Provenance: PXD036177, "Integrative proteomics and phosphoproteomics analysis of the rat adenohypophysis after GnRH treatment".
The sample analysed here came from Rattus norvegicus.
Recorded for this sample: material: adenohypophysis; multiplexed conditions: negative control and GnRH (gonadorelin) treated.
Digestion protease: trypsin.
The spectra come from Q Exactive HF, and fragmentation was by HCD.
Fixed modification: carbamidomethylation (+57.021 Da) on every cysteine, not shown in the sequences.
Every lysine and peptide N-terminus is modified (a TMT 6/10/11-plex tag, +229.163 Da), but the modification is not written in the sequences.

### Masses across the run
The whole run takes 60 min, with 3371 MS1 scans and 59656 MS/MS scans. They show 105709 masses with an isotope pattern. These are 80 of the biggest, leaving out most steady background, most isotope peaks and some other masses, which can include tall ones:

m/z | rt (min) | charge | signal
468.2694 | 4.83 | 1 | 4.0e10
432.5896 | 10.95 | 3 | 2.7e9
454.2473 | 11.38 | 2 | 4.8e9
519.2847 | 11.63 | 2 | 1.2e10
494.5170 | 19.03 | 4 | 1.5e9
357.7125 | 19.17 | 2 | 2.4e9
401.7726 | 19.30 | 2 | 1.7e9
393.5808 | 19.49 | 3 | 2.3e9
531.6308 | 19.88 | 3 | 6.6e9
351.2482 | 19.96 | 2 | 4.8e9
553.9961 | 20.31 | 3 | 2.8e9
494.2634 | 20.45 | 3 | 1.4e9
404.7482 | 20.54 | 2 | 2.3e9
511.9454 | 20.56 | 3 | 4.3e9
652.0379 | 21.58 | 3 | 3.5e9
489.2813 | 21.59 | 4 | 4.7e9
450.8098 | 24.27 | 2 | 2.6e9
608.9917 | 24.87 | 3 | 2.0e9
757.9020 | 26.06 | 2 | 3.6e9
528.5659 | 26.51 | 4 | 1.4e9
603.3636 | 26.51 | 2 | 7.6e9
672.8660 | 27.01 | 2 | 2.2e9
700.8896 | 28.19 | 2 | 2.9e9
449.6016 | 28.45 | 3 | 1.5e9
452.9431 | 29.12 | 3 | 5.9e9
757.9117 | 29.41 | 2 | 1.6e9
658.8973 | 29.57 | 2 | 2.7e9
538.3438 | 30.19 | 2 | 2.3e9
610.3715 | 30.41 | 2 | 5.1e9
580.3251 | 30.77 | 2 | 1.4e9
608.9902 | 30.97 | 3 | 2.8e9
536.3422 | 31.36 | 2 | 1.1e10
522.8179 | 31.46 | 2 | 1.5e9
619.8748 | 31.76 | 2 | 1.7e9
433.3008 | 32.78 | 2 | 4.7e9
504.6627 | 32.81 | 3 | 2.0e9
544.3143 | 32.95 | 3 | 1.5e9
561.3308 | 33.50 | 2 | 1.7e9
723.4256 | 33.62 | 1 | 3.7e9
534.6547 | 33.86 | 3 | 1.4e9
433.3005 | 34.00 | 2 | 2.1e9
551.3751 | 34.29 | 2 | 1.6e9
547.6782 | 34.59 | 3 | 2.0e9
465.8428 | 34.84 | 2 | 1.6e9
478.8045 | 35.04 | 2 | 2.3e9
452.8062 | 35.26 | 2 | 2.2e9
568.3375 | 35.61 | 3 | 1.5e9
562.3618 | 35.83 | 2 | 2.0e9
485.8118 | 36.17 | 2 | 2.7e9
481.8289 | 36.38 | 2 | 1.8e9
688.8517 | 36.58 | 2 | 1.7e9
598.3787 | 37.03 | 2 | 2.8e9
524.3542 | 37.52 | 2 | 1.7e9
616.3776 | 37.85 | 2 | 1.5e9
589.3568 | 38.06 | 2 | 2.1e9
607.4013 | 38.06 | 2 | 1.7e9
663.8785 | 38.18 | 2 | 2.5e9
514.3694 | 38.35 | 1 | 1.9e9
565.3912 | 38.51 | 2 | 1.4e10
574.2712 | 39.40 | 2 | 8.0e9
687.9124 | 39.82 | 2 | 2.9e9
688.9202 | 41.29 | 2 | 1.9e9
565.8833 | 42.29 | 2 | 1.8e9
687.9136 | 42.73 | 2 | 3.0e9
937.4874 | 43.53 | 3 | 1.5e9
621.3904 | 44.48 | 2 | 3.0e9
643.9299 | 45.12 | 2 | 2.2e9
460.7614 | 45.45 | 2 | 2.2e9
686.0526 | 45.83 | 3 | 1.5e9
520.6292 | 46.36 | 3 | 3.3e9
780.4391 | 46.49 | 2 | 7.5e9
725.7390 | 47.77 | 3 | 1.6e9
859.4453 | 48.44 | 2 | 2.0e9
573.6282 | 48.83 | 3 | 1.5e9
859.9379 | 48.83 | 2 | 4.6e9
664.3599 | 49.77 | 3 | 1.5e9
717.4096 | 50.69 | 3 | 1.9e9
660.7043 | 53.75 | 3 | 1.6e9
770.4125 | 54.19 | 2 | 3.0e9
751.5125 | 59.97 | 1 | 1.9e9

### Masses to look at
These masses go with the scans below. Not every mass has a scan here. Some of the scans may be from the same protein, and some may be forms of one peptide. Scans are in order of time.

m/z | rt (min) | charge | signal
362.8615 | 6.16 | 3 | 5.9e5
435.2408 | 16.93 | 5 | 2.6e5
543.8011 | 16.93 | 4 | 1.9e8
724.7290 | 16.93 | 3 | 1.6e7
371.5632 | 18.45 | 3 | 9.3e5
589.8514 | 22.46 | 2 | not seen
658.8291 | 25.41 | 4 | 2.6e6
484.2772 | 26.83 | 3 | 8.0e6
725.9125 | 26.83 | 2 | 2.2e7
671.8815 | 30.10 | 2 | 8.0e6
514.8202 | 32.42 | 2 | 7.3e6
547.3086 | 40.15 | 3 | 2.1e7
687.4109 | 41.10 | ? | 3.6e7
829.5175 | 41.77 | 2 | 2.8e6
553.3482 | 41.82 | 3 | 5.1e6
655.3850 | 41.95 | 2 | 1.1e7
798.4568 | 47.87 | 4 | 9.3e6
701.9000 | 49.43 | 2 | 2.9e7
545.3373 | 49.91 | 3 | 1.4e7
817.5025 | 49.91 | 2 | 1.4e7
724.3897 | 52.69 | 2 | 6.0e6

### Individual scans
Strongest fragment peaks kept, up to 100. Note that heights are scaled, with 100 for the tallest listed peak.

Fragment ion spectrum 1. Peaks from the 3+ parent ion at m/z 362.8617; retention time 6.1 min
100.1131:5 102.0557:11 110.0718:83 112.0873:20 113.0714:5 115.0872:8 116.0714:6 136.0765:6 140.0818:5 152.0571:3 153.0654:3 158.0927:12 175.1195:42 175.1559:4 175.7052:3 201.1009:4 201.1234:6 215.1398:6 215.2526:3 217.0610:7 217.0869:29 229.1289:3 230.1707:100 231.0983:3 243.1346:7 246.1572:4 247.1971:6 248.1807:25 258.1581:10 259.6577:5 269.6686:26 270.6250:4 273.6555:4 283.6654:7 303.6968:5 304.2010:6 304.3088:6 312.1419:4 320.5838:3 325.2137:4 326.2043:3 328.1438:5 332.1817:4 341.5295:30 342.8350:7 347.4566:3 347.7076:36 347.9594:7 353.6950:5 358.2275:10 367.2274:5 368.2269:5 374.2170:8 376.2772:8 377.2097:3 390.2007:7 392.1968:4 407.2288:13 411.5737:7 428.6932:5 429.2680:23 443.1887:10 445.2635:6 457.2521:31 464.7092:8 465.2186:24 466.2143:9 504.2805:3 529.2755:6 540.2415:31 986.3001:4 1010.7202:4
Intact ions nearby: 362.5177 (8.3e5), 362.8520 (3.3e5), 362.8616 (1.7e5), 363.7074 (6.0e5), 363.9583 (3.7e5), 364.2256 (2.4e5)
Candidate: QAHM(+15.99)QAR
Estimated confidence: firm, 99%
Peak annotations:
110.0718  Imm-H
112.0873  Imm-R-NH3
158.0927  y1-NH3
175.1195  y1
229.1289  y2-NH3
230.1707  whole tag
246.1572  y2
283.6654  b3^2+
341.5295  p-CH4SO^3+
358.2275  b1
374.2170  y3
429.2680  b2
457.2521  y4-CH4SO

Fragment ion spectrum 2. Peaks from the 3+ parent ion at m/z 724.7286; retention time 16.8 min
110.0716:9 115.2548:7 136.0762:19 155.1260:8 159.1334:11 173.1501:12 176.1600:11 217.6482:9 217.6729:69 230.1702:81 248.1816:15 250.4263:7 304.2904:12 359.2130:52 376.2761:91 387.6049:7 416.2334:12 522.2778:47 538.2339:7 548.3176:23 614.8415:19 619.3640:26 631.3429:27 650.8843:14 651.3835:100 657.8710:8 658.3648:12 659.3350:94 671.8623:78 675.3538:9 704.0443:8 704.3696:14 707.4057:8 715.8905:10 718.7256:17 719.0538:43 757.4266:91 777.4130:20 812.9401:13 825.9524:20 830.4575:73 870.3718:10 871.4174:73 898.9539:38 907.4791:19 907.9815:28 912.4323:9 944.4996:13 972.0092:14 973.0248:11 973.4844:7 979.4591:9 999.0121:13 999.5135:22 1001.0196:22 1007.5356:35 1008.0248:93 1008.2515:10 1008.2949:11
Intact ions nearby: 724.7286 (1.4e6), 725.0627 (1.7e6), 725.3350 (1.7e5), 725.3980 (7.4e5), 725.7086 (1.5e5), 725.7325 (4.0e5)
Candidate: EYHPDKNPNAGDK
Estimated confidence: firm, 99%
Peak annotations:
110.0716  Imm-H
136.0762  Imm-Y
230.1702  whole tag
359.2130  b1
376.2761  y1
522.2778  b2
614.8415  b6^2+
619.3640  y4
631.3429  a3
651.3835  y8^2+
659.3350  b3
671.8623  b7^2+
707.4057  internal HPDK
718.7256  p-H2O^3+
719.0538  p-NH3^3+
757.4266  y10^2+
777.4130  b9^2+
825.9524  y11^2+
830.4575  y6
871.4174  b5
898.9539  b12^2+
907.4791  y12^2+
907.9815  y12^2+ iso1
944.4996  y7

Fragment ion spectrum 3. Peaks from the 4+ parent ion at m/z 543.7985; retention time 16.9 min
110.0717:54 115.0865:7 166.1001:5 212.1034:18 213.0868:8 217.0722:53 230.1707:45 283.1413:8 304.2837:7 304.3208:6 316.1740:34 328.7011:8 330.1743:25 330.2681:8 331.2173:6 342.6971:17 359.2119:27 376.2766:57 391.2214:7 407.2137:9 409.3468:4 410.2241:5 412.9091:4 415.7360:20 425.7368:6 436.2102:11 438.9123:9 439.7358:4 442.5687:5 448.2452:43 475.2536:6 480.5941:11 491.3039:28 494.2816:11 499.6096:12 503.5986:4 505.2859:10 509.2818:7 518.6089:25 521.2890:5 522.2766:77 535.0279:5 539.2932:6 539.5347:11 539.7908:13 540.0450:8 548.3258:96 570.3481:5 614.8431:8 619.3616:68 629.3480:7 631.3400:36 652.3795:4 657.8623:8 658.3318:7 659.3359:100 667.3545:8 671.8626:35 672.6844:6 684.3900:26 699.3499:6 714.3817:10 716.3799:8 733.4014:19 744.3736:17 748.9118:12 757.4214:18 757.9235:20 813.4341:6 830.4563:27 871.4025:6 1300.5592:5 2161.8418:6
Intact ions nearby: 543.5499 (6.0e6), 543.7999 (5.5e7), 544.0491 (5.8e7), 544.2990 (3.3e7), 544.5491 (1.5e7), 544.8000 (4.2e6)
Same neutral mass as scan 2, in a different charge state and at about the same time. Recurring here: that scan's b2, b3, b6^2+, b7^2+, y1, y4, y6 and y10^2+.
Candidate: EYHPDKNPNAGDK
Estimated confidence: firm, 99%
Peak annotations:
110.0717  Imm-H
212.1034  internal NP
213.0868  internal PD
230.1707  whole tag
283.1413  internal PNA
330.1743  b3^2+
331.2173  a1
359.2119  b1
376.2766  y1
407.2137  y6-NH3^2+
410.2241  b6^3+
415.7360  y6^2+
436.2102  b5^2+
448.2452  b7^3+
480.5941  b8^3+
491.3039  y2
494.2816  a2
505.2859  y10^3+
518.6089  b9^3+
522.2766  b2
539.2932  p-H2O^4+
539.5347  p-NH3^4+
548.3258  y3
570.3481  internal PDK
614.8431  b6^2+
619.3616  y4
631.3400  a3
659.3359  b3
671.8626  b7^2+
684.3900  internal PDKN
716.3799  y5-NH3
733.4014  y5
748.9118  y10-NH3^2+
757.4214  y10^2+
757.9235  y10^2+ iso1
813.4341  y6-NH3
830.4563  y6

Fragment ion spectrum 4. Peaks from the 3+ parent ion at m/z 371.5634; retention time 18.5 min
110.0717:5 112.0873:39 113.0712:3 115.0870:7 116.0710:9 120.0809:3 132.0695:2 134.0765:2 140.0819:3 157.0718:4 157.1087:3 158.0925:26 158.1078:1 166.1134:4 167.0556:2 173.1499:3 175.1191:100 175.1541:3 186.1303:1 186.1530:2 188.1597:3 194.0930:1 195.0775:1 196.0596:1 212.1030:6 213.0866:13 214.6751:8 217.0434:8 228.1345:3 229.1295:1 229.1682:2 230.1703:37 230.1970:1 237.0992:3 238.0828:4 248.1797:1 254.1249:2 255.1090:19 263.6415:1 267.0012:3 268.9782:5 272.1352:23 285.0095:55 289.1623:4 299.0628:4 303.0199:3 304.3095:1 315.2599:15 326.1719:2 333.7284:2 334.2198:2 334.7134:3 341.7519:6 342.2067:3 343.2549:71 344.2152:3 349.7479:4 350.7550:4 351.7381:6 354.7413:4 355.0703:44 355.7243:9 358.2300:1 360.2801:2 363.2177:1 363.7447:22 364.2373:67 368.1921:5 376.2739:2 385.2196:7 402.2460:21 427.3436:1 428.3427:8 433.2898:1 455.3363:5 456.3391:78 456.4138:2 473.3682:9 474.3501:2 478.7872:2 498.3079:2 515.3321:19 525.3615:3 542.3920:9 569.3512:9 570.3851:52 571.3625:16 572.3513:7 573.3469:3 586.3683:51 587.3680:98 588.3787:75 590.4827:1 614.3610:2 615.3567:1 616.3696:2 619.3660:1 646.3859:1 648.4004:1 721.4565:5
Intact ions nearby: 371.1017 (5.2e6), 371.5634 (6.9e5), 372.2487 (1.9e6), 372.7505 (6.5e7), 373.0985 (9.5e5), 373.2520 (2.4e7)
Candidate: none found

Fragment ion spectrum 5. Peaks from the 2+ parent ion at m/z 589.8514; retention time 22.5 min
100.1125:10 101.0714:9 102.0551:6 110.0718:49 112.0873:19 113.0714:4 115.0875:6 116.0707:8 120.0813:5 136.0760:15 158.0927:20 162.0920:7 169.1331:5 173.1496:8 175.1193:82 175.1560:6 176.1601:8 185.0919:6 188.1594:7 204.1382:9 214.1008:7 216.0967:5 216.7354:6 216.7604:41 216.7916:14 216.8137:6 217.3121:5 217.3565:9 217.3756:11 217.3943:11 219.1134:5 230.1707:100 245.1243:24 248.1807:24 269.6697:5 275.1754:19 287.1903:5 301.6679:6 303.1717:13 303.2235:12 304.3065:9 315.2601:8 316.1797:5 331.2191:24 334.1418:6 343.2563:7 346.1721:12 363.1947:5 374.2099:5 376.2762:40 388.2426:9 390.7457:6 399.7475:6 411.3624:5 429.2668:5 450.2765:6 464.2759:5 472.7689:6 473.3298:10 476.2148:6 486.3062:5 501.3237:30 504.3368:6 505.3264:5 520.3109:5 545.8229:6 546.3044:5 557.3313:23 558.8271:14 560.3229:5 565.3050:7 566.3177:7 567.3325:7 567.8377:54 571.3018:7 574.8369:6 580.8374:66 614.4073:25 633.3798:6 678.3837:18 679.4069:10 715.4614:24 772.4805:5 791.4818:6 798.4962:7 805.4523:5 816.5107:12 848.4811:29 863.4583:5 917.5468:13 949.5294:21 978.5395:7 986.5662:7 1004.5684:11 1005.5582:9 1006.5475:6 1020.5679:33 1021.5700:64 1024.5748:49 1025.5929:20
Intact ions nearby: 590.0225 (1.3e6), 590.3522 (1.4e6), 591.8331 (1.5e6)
Candidate: TGLITTTSR
Estimated confidence: firm, 99%
Peak annotations:
112.0873  Imm-R-NH3
158.0927  y1-NH3
175.1193  y1
230.1707  whole tag
245.1243  y2-NH3
303.2235  a1
331.2191  b1
346.1721  y3-NH3
363.1947  y3
388.2426  b2
473.3298  a3
501.3237  b3
565.3050  y5
580.8374  p-H2O^2+
614.4073  b4
678.3837  y6
715.4614  b5
798.4962  b6-H2O
816.5107  b6
848.4811  y8
917.5468  b7
986.5662  b8-H2O
1004.5684  b8

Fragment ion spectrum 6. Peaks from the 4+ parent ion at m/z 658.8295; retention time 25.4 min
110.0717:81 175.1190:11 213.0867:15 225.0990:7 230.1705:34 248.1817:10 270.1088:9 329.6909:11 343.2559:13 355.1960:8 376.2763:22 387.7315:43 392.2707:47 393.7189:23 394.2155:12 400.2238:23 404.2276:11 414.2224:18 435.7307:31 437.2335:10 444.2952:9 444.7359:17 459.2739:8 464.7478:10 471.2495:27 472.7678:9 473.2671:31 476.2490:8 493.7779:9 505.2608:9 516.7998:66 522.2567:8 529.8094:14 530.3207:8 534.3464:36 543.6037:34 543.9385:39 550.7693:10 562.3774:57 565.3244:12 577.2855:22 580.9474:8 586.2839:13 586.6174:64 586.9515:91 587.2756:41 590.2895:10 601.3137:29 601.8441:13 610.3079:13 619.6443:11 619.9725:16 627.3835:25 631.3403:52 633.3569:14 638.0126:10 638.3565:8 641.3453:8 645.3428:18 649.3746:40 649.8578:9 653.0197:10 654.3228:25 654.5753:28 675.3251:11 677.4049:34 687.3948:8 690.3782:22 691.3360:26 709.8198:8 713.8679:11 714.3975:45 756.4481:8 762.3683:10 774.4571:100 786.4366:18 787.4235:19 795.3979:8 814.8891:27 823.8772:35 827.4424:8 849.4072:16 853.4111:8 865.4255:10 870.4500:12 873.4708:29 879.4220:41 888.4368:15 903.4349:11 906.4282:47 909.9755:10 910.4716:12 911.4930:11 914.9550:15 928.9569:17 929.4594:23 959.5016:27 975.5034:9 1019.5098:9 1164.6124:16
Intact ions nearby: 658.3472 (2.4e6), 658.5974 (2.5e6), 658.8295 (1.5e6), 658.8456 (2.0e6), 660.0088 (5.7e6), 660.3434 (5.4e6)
Candidate: QFQGHTDGASCIDISHDGTK
Estimated confidence: firm, 99%
Peak annotations:
110.0717  Imm-H
230.1705  whole tag
376.2763  y1
393.7189  y5^2+
414.2224  b5^2+
437.2335  y6^2+
464.7478  b6^2+
493.7779  y7^2+
522.2567  b7^2+
534.3464  y3
550.7693  b8^2+
577.2855  b9-H2O^2+
586.2839  b9^2+
633.3569  b3
649.3746  y4
654.3228  p-H2O^4+
654.5753  p-NH3^4+
690.3782  b4
709.8198  b11^2+
786.4366  y5
795.3979  y13^2+
823.8772  b13^2+
827.4424  b5
873.4708  y6
903.4349  y15^2+
910.4716  b6-H2O
Another precursor seems to contribute: EGGQLPPGHSVQDGVLR, 3+, precursor 659.03. Ions: y1 175.1190, y4 444.2952, b4 601.3137, b5 714.3975, y11 1164.6124

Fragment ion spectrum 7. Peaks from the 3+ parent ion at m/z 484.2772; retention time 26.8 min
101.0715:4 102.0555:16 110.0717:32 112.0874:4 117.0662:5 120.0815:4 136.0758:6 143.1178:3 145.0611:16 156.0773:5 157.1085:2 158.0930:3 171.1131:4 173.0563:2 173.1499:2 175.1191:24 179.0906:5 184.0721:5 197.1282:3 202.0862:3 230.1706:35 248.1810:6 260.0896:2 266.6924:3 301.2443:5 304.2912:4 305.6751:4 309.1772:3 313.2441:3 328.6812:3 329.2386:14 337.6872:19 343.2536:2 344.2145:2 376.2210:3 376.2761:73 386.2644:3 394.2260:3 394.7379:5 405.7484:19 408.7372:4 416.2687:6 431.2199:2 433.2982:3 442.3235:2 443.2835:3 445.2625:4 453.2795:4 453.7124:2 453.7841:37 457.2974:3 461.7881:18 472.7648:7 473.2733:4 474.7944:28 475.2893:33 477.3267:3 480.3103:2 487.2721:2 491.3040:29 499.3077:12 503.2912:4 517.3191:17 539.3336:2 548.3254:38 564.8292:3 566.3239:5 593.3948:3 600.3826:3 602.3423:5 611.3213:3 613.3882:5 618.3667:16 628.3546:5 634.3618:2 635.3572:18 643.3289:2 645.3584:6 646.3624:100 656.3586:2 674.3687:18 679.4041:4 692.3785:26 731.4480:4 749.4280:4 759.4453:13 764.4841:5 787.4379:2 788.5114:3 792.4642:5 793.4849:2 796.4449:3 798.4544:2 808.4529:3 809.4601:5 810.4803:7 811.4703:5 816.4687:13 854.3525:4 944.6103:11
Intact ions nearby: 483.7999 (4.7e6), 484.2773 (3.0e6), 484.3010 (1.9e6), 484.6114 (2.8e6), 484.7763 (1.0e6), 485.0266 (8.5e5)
Candidate: VSTELGSGDK
Estimated confidence: firm, 99%
Peak annotations:
102.0555  Imm-E
117.0662  internal GS-CO
143.1178  internal LG-CO
145.0611  internal GS
171.1131  internal LG
173.0563  internal GD
230.1706  whole tag
260.0896  internal SGD
301.2443  a1
309.1772  y4-H2O^2+
329.2386  b1
337.6872  y5-H2O^2+
376.2761  y1
394.2260  y6-H2O^2+
416.2687  b2
491.3040  y2
499.3077  b3-H2O
517.3191  b3
548.3254  y3
618.3667  a4
628.3546  b4-H2O
635.3572  y4
646.3624  b4
674.3687  y5-H2O
692.3785  y5
731.4480  a5
759.4453  b5
798.4544  b6-H2O
816.4687  b6

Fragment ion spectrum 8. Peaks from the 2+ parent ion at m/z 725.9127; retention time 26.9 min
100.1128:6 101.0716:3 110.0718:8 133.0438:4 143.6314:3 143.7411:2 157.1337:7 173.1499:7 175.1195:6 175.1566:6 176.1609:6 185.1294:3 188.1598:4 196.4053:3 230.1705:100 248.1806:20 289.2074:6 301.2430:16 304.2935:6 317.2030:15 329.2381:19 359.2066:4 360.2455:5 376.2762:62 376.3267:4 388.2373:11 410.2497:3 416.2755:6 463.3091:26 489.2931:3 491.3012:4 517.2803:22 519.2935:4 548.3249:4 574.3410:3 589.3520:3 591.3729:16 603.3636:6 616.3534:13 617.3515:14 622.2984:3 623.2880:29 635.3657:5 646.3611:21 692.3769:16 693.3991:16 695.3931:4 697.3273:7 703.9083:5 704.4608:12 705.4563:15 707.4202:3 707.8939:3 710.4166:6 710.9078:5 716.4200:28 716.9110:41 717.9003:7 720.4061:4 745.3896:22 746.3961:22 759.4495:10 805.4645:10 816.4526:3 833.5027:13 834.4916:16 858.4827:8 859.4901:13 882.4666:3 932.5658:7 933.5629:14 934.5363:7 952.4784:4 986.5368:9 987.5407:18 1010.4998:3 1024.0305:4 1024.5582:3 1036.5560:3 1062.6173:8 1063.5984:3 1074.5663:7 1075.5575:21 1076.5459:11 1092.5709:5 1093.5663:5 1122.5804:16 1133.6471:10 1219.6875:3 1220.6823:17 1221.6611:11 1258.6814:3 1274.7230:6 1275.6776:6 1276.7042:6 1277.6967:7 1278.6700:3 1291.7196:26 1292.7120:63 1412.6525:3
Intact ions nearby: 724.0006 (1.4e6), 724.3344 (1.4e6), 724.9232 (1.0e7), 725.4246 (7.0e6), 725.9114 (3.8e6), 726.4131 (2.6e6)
Same neutral mass as scan 7, in a different charge state and at about the same time. The peaks in common include scan 7's b4, b5, b6, y1, y2, y3, y4 and y5.
Candidate: VSTELGSGDK
Estimated confidence: firm, 99%
Peak annotations:
230.1705  whole tag
301.2430  a1
329.2381  b1
376.2762  y1
416.2755  b2
491.3012  y2
548.3249  y3
617.3515  y4-H2O
635.3657  y4
646.3611  b4
692.3769  y5
716.9110  p-H2O^2+
759.4495  b5
805.4645  y6
816.4526  b6
1075.5575  b9
1122.5804  y9
Another precursor seems to contribute: SAEVELQSK, 2+, precursor 724.92. Ions: b2 388.2373, y2 463.3091, b3 517.2803, b4 616.3534, b5 745.3896, b6 858.4827, y6 932.5658, b7 986.5368

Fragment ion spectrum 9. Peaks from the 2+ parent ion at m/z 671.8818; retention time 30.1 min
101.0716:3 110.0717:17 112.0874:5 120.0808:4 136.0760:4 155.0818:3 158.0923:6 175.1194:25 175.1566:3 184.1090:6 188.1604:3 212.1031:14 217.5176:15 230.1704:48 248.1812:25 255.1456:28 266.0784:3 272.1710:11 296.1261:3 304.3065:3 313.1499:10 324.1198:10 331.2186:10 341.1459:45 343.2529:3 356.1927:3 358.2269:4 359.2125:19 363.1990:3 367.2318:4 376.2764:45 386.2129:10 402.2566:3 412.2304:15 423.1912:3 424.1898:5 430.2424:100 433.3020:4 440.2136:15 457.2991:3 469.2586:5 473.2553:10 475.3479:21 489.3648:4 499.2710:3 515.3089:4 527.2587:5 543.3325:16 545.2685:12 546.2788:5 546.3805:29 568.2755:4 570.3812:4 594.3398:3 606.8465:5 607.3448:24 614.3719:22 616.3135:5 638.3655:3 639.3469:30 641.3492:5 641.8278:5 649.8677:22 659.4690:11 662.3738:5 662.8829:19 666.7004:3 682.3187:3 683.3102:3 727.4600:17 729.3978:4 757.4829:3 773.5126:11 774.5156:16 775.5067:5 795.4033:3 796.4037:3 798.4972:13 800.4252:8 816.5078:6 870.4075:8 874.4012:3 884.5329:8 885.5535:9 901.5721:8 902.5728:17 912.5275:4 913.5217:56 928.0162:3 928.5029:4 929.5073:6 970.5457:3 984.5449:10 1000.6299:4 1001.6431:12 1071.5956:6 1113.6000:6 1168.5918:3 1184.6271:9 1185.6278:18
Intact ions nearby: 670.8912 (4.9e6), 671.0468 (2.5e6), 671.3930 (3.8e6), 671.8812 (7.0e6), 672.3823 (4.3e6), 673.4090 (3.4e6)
Candidate: EALALAN(+0.98)GTPR
Estimated confidence: firm, 98%
Peak annotations:
112.0874  Imm-R-NH3
158.0923  y1-NH3
175.1194  y1
230.1704  whole tag
255.1456  y2-NH3
272.1710  y2
331.2186  a1
356.1927  y3-NH3
359.2125  b1
402.2566  a2
412.2304  y4-H2O
430.2424  b2
527.2587  y5-H2O
543.3325  b3
545.2685  y5
614.3719  b4
616.3135  y6
662.8829  p-H2O^2+
727.4600  b5
729.3978  y7
798.4972  b6
800.4252  y8
913.5217  b7
970.5457  b8
984.5449  y10
1071.5956  b9

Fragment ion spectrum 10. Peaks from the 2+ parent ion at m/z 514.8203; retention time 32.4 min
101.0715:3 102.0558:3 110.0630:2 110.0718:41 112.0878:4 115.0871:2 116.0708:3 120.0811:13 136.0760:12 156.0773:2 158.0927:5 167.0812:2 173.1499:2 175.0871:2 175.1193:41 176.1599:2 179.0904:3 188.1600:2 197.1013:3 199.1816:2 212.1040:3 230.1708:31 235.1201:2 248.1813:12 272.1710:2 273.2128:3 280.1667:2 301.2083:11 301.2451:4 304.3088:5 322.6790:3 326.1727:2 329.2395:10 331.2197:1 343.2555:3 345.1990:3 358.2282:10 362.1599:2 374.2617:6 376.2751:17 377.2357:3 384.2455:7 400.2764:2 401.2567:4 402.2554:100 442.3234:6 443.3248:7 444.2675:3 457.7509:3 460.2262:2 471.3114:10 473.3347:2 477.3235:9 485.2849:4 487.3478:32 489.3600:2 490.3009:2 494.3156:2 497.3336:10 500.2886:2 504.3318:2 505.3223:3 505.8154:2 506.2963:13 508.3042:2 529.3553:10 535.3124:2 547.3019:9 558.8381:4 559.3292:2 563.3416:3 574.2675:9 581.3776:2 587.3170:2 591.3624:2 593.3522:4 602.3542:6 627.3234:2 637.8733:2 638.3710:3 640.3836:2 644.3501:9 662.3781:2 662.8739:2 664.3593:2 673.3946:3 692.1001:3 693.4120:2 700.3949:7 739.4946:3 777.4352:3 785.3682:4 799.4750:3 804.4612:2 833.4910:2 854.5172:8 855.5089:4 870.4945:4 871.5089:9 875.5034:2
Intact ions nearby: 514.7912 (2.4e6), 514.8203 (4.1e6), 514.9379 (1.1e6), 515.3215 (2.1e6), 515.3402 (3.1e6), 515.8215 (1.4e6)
Candidate: VLSPLDR
Estimated confidence: good, 95%
Peak annotations:
112.0878  Imm-R-NH3
158.0927  y1-NH3
175.1193  y1
230.1708  whole tag
301.2451  a1
329.2395  b1
442.3234  b2
500.2886  y4
505.8154  p-H2O^2+
529.3553  b3
587.3170  y5
700.3949  y6
739.4946  b5
854.5172  b6

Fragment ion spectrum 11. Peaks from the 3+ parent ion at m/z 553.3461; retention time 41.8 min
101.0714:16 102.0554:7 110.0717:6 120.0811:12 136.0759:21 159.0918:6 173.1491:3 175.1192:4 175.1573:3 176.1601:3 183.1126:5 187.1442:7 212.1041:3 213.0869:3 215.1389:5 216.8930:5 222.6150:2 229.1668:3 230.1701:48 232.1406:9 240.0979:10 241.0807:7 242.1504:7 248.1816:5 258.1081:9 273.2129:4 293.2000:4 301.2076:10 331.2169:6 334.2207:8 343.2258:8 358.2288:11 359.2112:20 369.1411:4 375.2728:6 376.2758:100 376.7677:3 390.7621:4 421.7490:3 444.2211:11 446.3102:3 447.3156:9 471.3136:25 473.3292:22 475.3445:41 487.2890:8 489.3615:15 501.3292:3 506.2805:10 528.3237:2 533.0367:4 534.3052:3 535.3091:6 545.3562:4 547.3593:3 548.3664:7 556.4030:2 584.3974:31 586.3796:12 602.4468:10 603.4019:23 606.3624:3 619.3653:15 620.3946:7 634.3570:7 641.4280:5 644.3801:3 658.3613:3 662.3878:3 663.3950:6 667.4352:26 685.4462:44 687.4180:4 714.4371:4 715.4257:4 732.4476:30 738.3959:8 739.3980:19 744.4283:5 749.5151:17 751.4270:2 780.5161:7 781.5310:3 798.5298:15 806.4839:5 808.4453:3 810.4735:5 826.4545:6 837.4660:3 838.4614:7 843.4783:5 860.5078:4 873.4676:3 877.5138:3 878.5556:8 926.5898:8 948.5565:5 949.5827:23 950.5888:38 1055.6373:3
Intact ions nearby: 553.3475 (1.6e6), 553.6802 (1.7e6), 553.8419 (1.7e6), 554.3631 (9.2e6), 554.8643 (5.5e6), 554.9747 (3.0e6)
Candidate: QLITLQEQVK
Estimated confidence: firm, 99%
Peak annotations:
101.0714  Imm-Q
102.0554  Imm-E
230.1701  whole tag
358.2288  b1
376.2758  y1
421.7490  y5-H2O^2+
471.3136  b2
475.3445  y2
556.4030  a3
584.3974  b3
586.3796  y3-NH3
603.4019  y3
667.4352  b4-H2O
685.4462  b4
714.4371  y4-H2O
715.4257  y4-NH3
732.4476  y4
780.5161  b5-H2O
798.5298  b5
843.4783  y5-NH3
860.5078  y5
926.5898  b6
1055.6373  b7

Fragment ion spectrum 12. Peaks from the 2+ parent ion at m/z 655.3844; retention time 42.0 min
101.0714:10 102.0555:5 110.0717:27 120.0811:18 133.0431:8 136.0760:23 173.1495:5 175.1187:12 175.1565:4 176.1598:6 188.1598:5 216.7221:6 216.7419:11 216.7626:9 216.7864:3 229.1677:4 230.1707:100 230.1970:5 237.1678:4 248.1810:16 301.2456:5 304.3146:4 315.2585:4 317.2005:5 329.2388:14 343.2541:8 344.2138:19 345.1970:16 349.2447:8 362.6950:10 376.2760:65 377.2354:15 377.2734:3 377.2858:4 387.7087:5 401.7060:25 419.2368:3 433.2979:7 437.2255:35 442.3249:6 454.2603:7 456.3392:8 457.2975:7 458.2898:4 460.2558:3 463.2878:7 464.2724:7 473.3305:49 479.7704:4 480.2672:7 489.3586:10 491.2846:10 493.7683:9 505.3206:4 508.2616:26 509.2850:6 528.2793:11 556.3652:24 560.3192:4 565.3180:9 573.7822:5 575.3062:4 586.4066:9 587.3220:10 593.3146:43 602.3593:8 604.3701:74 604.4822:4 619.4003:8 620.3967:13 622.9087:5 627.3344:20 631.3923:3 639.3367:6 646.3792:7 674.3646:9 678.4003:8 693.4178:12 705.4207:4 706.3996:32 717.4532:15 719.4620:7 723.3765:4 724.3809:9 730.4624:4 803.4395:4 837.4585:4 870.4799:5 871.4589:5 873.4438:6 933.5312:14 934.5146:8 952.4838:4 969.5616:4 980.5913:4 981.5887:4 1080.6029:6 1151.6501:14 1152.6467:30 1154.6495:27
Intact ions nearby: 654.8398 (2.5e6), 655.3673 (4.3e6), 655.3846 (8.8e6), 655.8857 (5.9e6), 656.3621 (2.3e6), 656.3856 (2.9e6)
Candidate: FSEIPMK
Estimated confidence: firm, 99%
Peak annotations:
102.0555  Imm-E
120.0811  Imm-F
230.1707  whole tag
349.2447  a1
376.2760  y1
377.2354  b1
464.2724  b2
565.3180  a3
575.3062  b3-H2O
593.3146  b3
604.3701  y3
646.3792  p-H2O^2+
678.4003  a4
706.3996  b4
717.4532  y4
933.5312  y6

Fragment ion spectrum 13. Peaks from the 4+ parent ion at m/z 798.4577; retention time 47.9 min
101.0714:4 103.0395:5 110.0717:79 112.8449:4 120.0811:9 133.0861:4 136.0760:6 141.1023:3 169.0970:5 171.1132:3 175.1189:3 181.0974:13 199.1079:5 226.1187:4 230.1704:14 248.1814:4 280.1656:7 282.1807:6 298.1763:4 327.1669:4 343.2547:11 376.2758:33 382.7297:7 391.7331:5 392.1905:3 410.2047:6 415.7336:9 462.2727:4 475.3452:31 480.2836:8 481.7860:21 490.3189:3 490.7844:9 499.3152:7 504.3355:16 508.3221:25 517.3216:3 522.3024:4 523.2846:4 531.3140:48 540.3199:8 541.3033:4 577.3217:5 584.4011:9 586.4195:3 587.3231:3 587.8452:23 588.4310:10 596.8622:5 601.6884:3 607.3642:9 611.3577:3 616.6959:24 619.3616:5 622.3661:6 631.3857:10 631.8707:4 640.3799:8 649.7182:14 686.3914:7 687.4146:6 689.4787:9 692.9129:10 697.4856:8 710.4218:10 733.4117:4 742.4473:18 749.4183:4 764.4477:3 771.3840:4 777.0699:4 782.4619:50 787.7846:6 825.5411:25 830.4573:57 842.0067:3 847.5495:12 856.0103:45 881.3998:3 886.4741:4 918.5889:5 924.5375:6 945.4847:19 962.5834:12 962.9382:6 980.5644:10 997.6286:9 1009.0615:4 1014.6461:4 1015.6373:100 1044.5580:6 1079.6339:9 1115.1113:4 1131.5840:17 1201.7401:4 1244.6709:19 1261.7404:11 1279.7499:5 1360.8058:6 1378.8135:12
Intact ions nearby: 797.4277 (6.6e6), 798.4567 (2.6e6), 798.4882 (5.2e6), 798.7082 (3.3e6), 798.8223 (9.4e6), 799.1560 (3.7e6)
Candidate: LAGLLQHPDPIVINHVISVDPNDQK
Estimated confidence: firm, 99%
Peak annotations:
101.0714  Imm-Q
110.0717  Imm-H
171.1132  internal GL
230.1704  whole tag
343.2547  b1
376.2758  y1
415.7336  y5^2+
504.3355  y2
584.4011  b4
587.8452  b9^2+
616.6959  b15^3+
619.3616  y3
649.7182  b16^3+
687.4146  b17^3+
692.9129  b11^2+
697.4856  b5
733.4117  y4
742.4473  b12^2+
787.7846  b20^3+
825.5411  b6
830.4573  y5
856.0103  b14^2+
924.5375  b15^2+
945.4847  y6
1009.0615  y16^2+
1044.5580  y7
1115.1113  y18^2+
1131.5840  y8
1244.6709  y9

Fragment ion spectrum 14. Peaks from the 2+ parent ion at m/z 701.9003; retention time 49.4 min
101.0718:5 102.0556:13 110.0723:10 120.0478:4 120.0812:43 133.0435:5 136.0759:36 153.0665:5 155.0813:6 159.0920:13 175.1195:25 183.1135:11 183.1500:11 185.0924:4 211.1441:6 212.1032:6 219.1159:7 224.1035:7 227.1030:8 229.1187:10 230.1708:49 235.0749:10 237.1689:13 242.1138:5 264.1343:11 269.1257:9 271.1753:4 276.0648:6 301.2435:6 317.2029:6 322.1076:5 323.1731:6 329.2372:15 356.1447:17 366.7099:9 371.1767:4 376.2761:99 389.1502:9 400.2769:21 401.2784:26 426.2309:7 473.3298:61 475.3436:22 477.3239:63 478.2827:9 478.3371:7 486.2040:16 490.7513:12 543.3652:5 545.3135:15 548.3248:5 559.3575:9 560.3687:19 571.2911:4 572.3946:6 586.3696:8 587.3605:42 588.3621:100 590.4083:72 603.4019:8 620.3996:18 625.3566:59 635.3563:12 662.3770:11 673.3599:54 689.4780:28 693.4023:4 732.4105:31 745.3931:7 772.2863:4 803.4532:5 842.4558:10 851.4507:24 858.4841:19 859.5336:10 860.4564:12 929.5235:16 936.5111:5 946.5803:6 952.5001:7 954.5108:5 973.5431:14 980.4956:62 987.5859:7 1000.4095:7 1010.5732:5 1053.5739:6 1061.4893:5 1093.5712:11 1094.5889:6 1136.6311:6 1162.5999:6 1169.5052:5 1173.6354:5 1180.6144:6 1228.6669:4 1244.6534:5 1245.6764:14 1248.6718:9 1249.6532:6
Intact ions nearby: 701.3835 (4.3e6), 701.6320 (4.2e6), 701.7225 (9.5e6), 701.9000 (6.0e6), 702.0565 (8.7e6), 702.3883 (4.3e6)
Candidate: SIDEAIAWLR
Estimated confidence: good, 90%
Peak annotations:
102.0556  Imm-E
159.0920  Imm-W
175.1195  y1
230.1708  whole tag
271.1753  y2-NH3
317.2029  b1
545.3135  b3
745.3931  b5
858.4841  b6
929.5235  b7
1228.6669  b9
Another precursor seems to contribute: VQTDPPSVPICDLYPNGVFPK, 4+, precursor 701.13. Ions: y1 376.2761, y2 473.3298, y3 620.3996, b7 954.5108, y7 987.5859, b8 1053.5739

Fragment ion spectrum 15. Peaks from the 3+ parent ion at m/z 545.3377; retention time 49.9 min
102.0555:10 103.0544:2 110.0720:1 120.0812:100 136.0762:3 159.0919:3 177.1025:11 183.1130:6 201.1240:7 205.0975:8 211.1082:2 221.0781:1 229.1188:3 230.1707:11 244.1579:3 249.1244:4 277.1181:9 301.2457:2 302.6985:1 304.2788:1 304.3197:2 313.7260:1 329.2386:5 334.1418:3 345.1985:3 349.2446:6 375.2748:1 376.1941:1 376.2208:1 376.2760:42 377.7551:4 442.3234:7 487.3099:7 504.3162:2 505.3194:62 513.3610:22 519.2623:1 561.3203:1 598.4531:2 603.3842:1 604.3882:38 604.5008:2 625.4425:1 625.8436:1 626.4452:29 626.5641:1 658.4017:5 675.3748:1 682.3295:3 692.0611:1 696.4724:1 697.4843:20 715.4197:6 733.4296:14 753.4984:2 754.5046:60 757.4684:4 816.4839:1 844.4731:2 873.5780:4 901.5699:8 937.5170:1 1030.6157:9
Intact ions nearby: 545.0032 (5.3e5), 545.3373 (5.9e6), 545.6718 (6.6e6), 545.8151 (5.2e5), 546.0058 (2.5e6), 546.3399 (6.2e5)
Candidate: VLALAGFEVEK
Estimated confidence: firm, 99%
Peak annotations:
102.0555  Imm-E
120.0812  Imm-F
177.1025  internal GF-CO
201.1240  internal EV-CO
205.0975  internal GF
211.1082  internal EV-H2O
229.1188  internal EV
230.1707  whole tag
244.1579  y2-H2O^2+
249.1244  internal FE-CO
277.1181  internal FE
301.2457  a1
302.6985  y3^2+
329.2386  b1
334.1418  internal GFE
376.2760  y1
442.3234  b2
487.3099  y2-H2O
505.3194  y2
513.3610  b3
561.3203  y8^2+
598.4531  a4
604.3882  y3
626.4452  b4
697.4843  b5
715.4197  y4-H2O
733.4296  y4
754.5046  b6
873.5780  a7
901.5699  b7
937.5170  y6
1030.6157  b8

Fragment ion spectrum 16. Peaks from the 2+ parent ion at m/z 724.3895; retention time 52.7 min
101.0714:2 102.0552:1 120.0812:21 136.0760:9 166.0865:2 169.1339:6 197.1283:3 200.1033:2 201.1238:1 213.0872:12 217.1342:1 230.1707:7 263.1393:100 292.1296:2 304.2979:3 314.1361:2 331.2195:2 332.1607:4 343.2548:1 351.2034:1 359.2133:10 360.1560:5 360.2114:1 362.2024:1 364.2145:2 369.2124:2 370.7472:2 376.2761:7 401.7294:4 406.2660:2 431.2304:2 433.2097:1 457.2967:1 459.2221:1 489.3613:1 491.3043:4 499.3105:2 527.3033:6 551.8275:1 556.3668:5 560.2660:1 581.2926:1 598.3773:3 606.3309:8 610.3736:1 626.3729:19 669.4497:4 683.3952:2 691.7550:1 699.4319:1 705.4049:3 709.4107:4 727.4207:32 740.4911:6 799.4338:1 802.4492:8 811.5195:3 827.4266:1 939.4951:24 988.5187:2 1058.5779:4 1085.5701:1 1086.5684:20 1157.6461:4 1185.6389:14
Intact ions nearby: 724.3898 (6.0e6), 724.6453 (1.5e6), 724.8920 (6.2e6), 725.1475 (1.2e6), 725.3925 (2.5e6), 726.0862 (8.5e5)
Candidate: EPAVTPDFVPF
Estimated confidence: firm, 99%
Peak annotations:
102.0552  Imm-E
120.0812  Imm-F
166.0865  y1
169.1339  internal VP-CO
197.1283  internal VP
201.1238  internal VT
213.0872  internal PD
230.1707  whole tag
263.1393  y2
314.1361  internal TPD
331.2195  a1
359.2133  b1
360.1560  internal PDF
369.2124  internal PAVT
459.2221  internal PDFV
499.3105  a3
527.3033  b3
581.2926  internal PAVTPD
598.3773  a4
626.3729  b4
709.4107  b5-H2O
727.4207  b5
939.4951  b7
1058.5779  a8
1086.5684  b8
1157.6461  a9
1185.6389  b9

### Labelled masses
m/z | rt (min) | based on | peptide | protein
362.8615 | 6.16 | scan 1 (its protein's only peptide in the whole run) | QAHM(+15.99)QAR | Dpp3 (rests on one peptide)
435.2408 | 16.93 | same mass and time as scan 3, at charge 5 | EYHPDKNPNAGDK | Dnaja2
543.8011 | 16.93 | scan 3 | EYHPDKNPNAGDK | Dnaja2
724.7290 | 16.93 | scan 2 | EYHPDKNPNAGDK | Dnaja2
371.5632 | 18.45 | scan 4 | unknown | -
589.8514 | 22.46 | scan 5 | TGLITTTSR | Fat1
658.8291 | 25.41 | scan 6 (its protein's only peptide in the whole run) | QFQGHTDGASCIDISHDGTK | Tle3 (rests on one peptide)
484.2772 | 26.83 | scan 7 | VSTELGSGDK | Lzic
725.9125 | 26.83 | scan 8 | VSTELGSGDK | Lzic
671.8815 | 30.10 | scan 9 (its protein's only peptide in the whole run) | EALALAN(+0.98)GTPR | Aldh16a1 (rests on one peptide)
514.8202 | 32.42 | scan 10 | VLSPLDR | Fat1
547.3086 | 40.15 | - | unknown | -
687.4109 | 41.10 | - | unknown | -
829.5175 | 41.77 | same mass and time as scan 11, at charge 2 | QLITLQEQVK | Pik3ap1
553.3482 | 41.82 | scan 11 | QLITLQEQVK | Pik3ap1
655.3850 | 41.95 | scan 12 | FSEIPMK | Smarcd2
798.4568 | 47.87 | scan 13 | LAGLLQHPDPIVINHVISVDPNDQK | Smarcd2
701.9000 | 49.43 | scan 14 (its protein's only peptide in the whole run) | SIDEAIAWLR | Fam167a (rests on one peptide)
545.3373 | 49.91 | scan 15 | VLALAGFEVEK | Lzic
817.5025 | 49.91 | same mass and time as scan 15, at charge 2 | VLALAGFEVEK | Lzic
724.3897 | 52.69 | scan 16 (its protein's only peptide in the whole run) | EPAVTPDFVPF | RIKEN cDNA 2510039O18 gene like (A0A8I5ZM35) (rests on one peptide)

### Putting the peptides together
- Scans 5 and 10: 2 peptides of FAT atypical cadherin 1 (Fat1, A0A8I6AQL3). These scans cover residues 777-783 and 1194-1202 of its 4644 residues.
- Scans 7, 8 and 15: 2 peptides of Protein LZIC (Lzic, Q5PQN7). These scans cover residues 167-187 of its 190 residues.
- Scans 12 and 13: 2 peptides of SWI/SNF-related matrix-associated actin-dependent regulator of chromatin subfamily D member 2 (Smarcd2, O54772). These scans cover residues 370-401 of its 531 residues.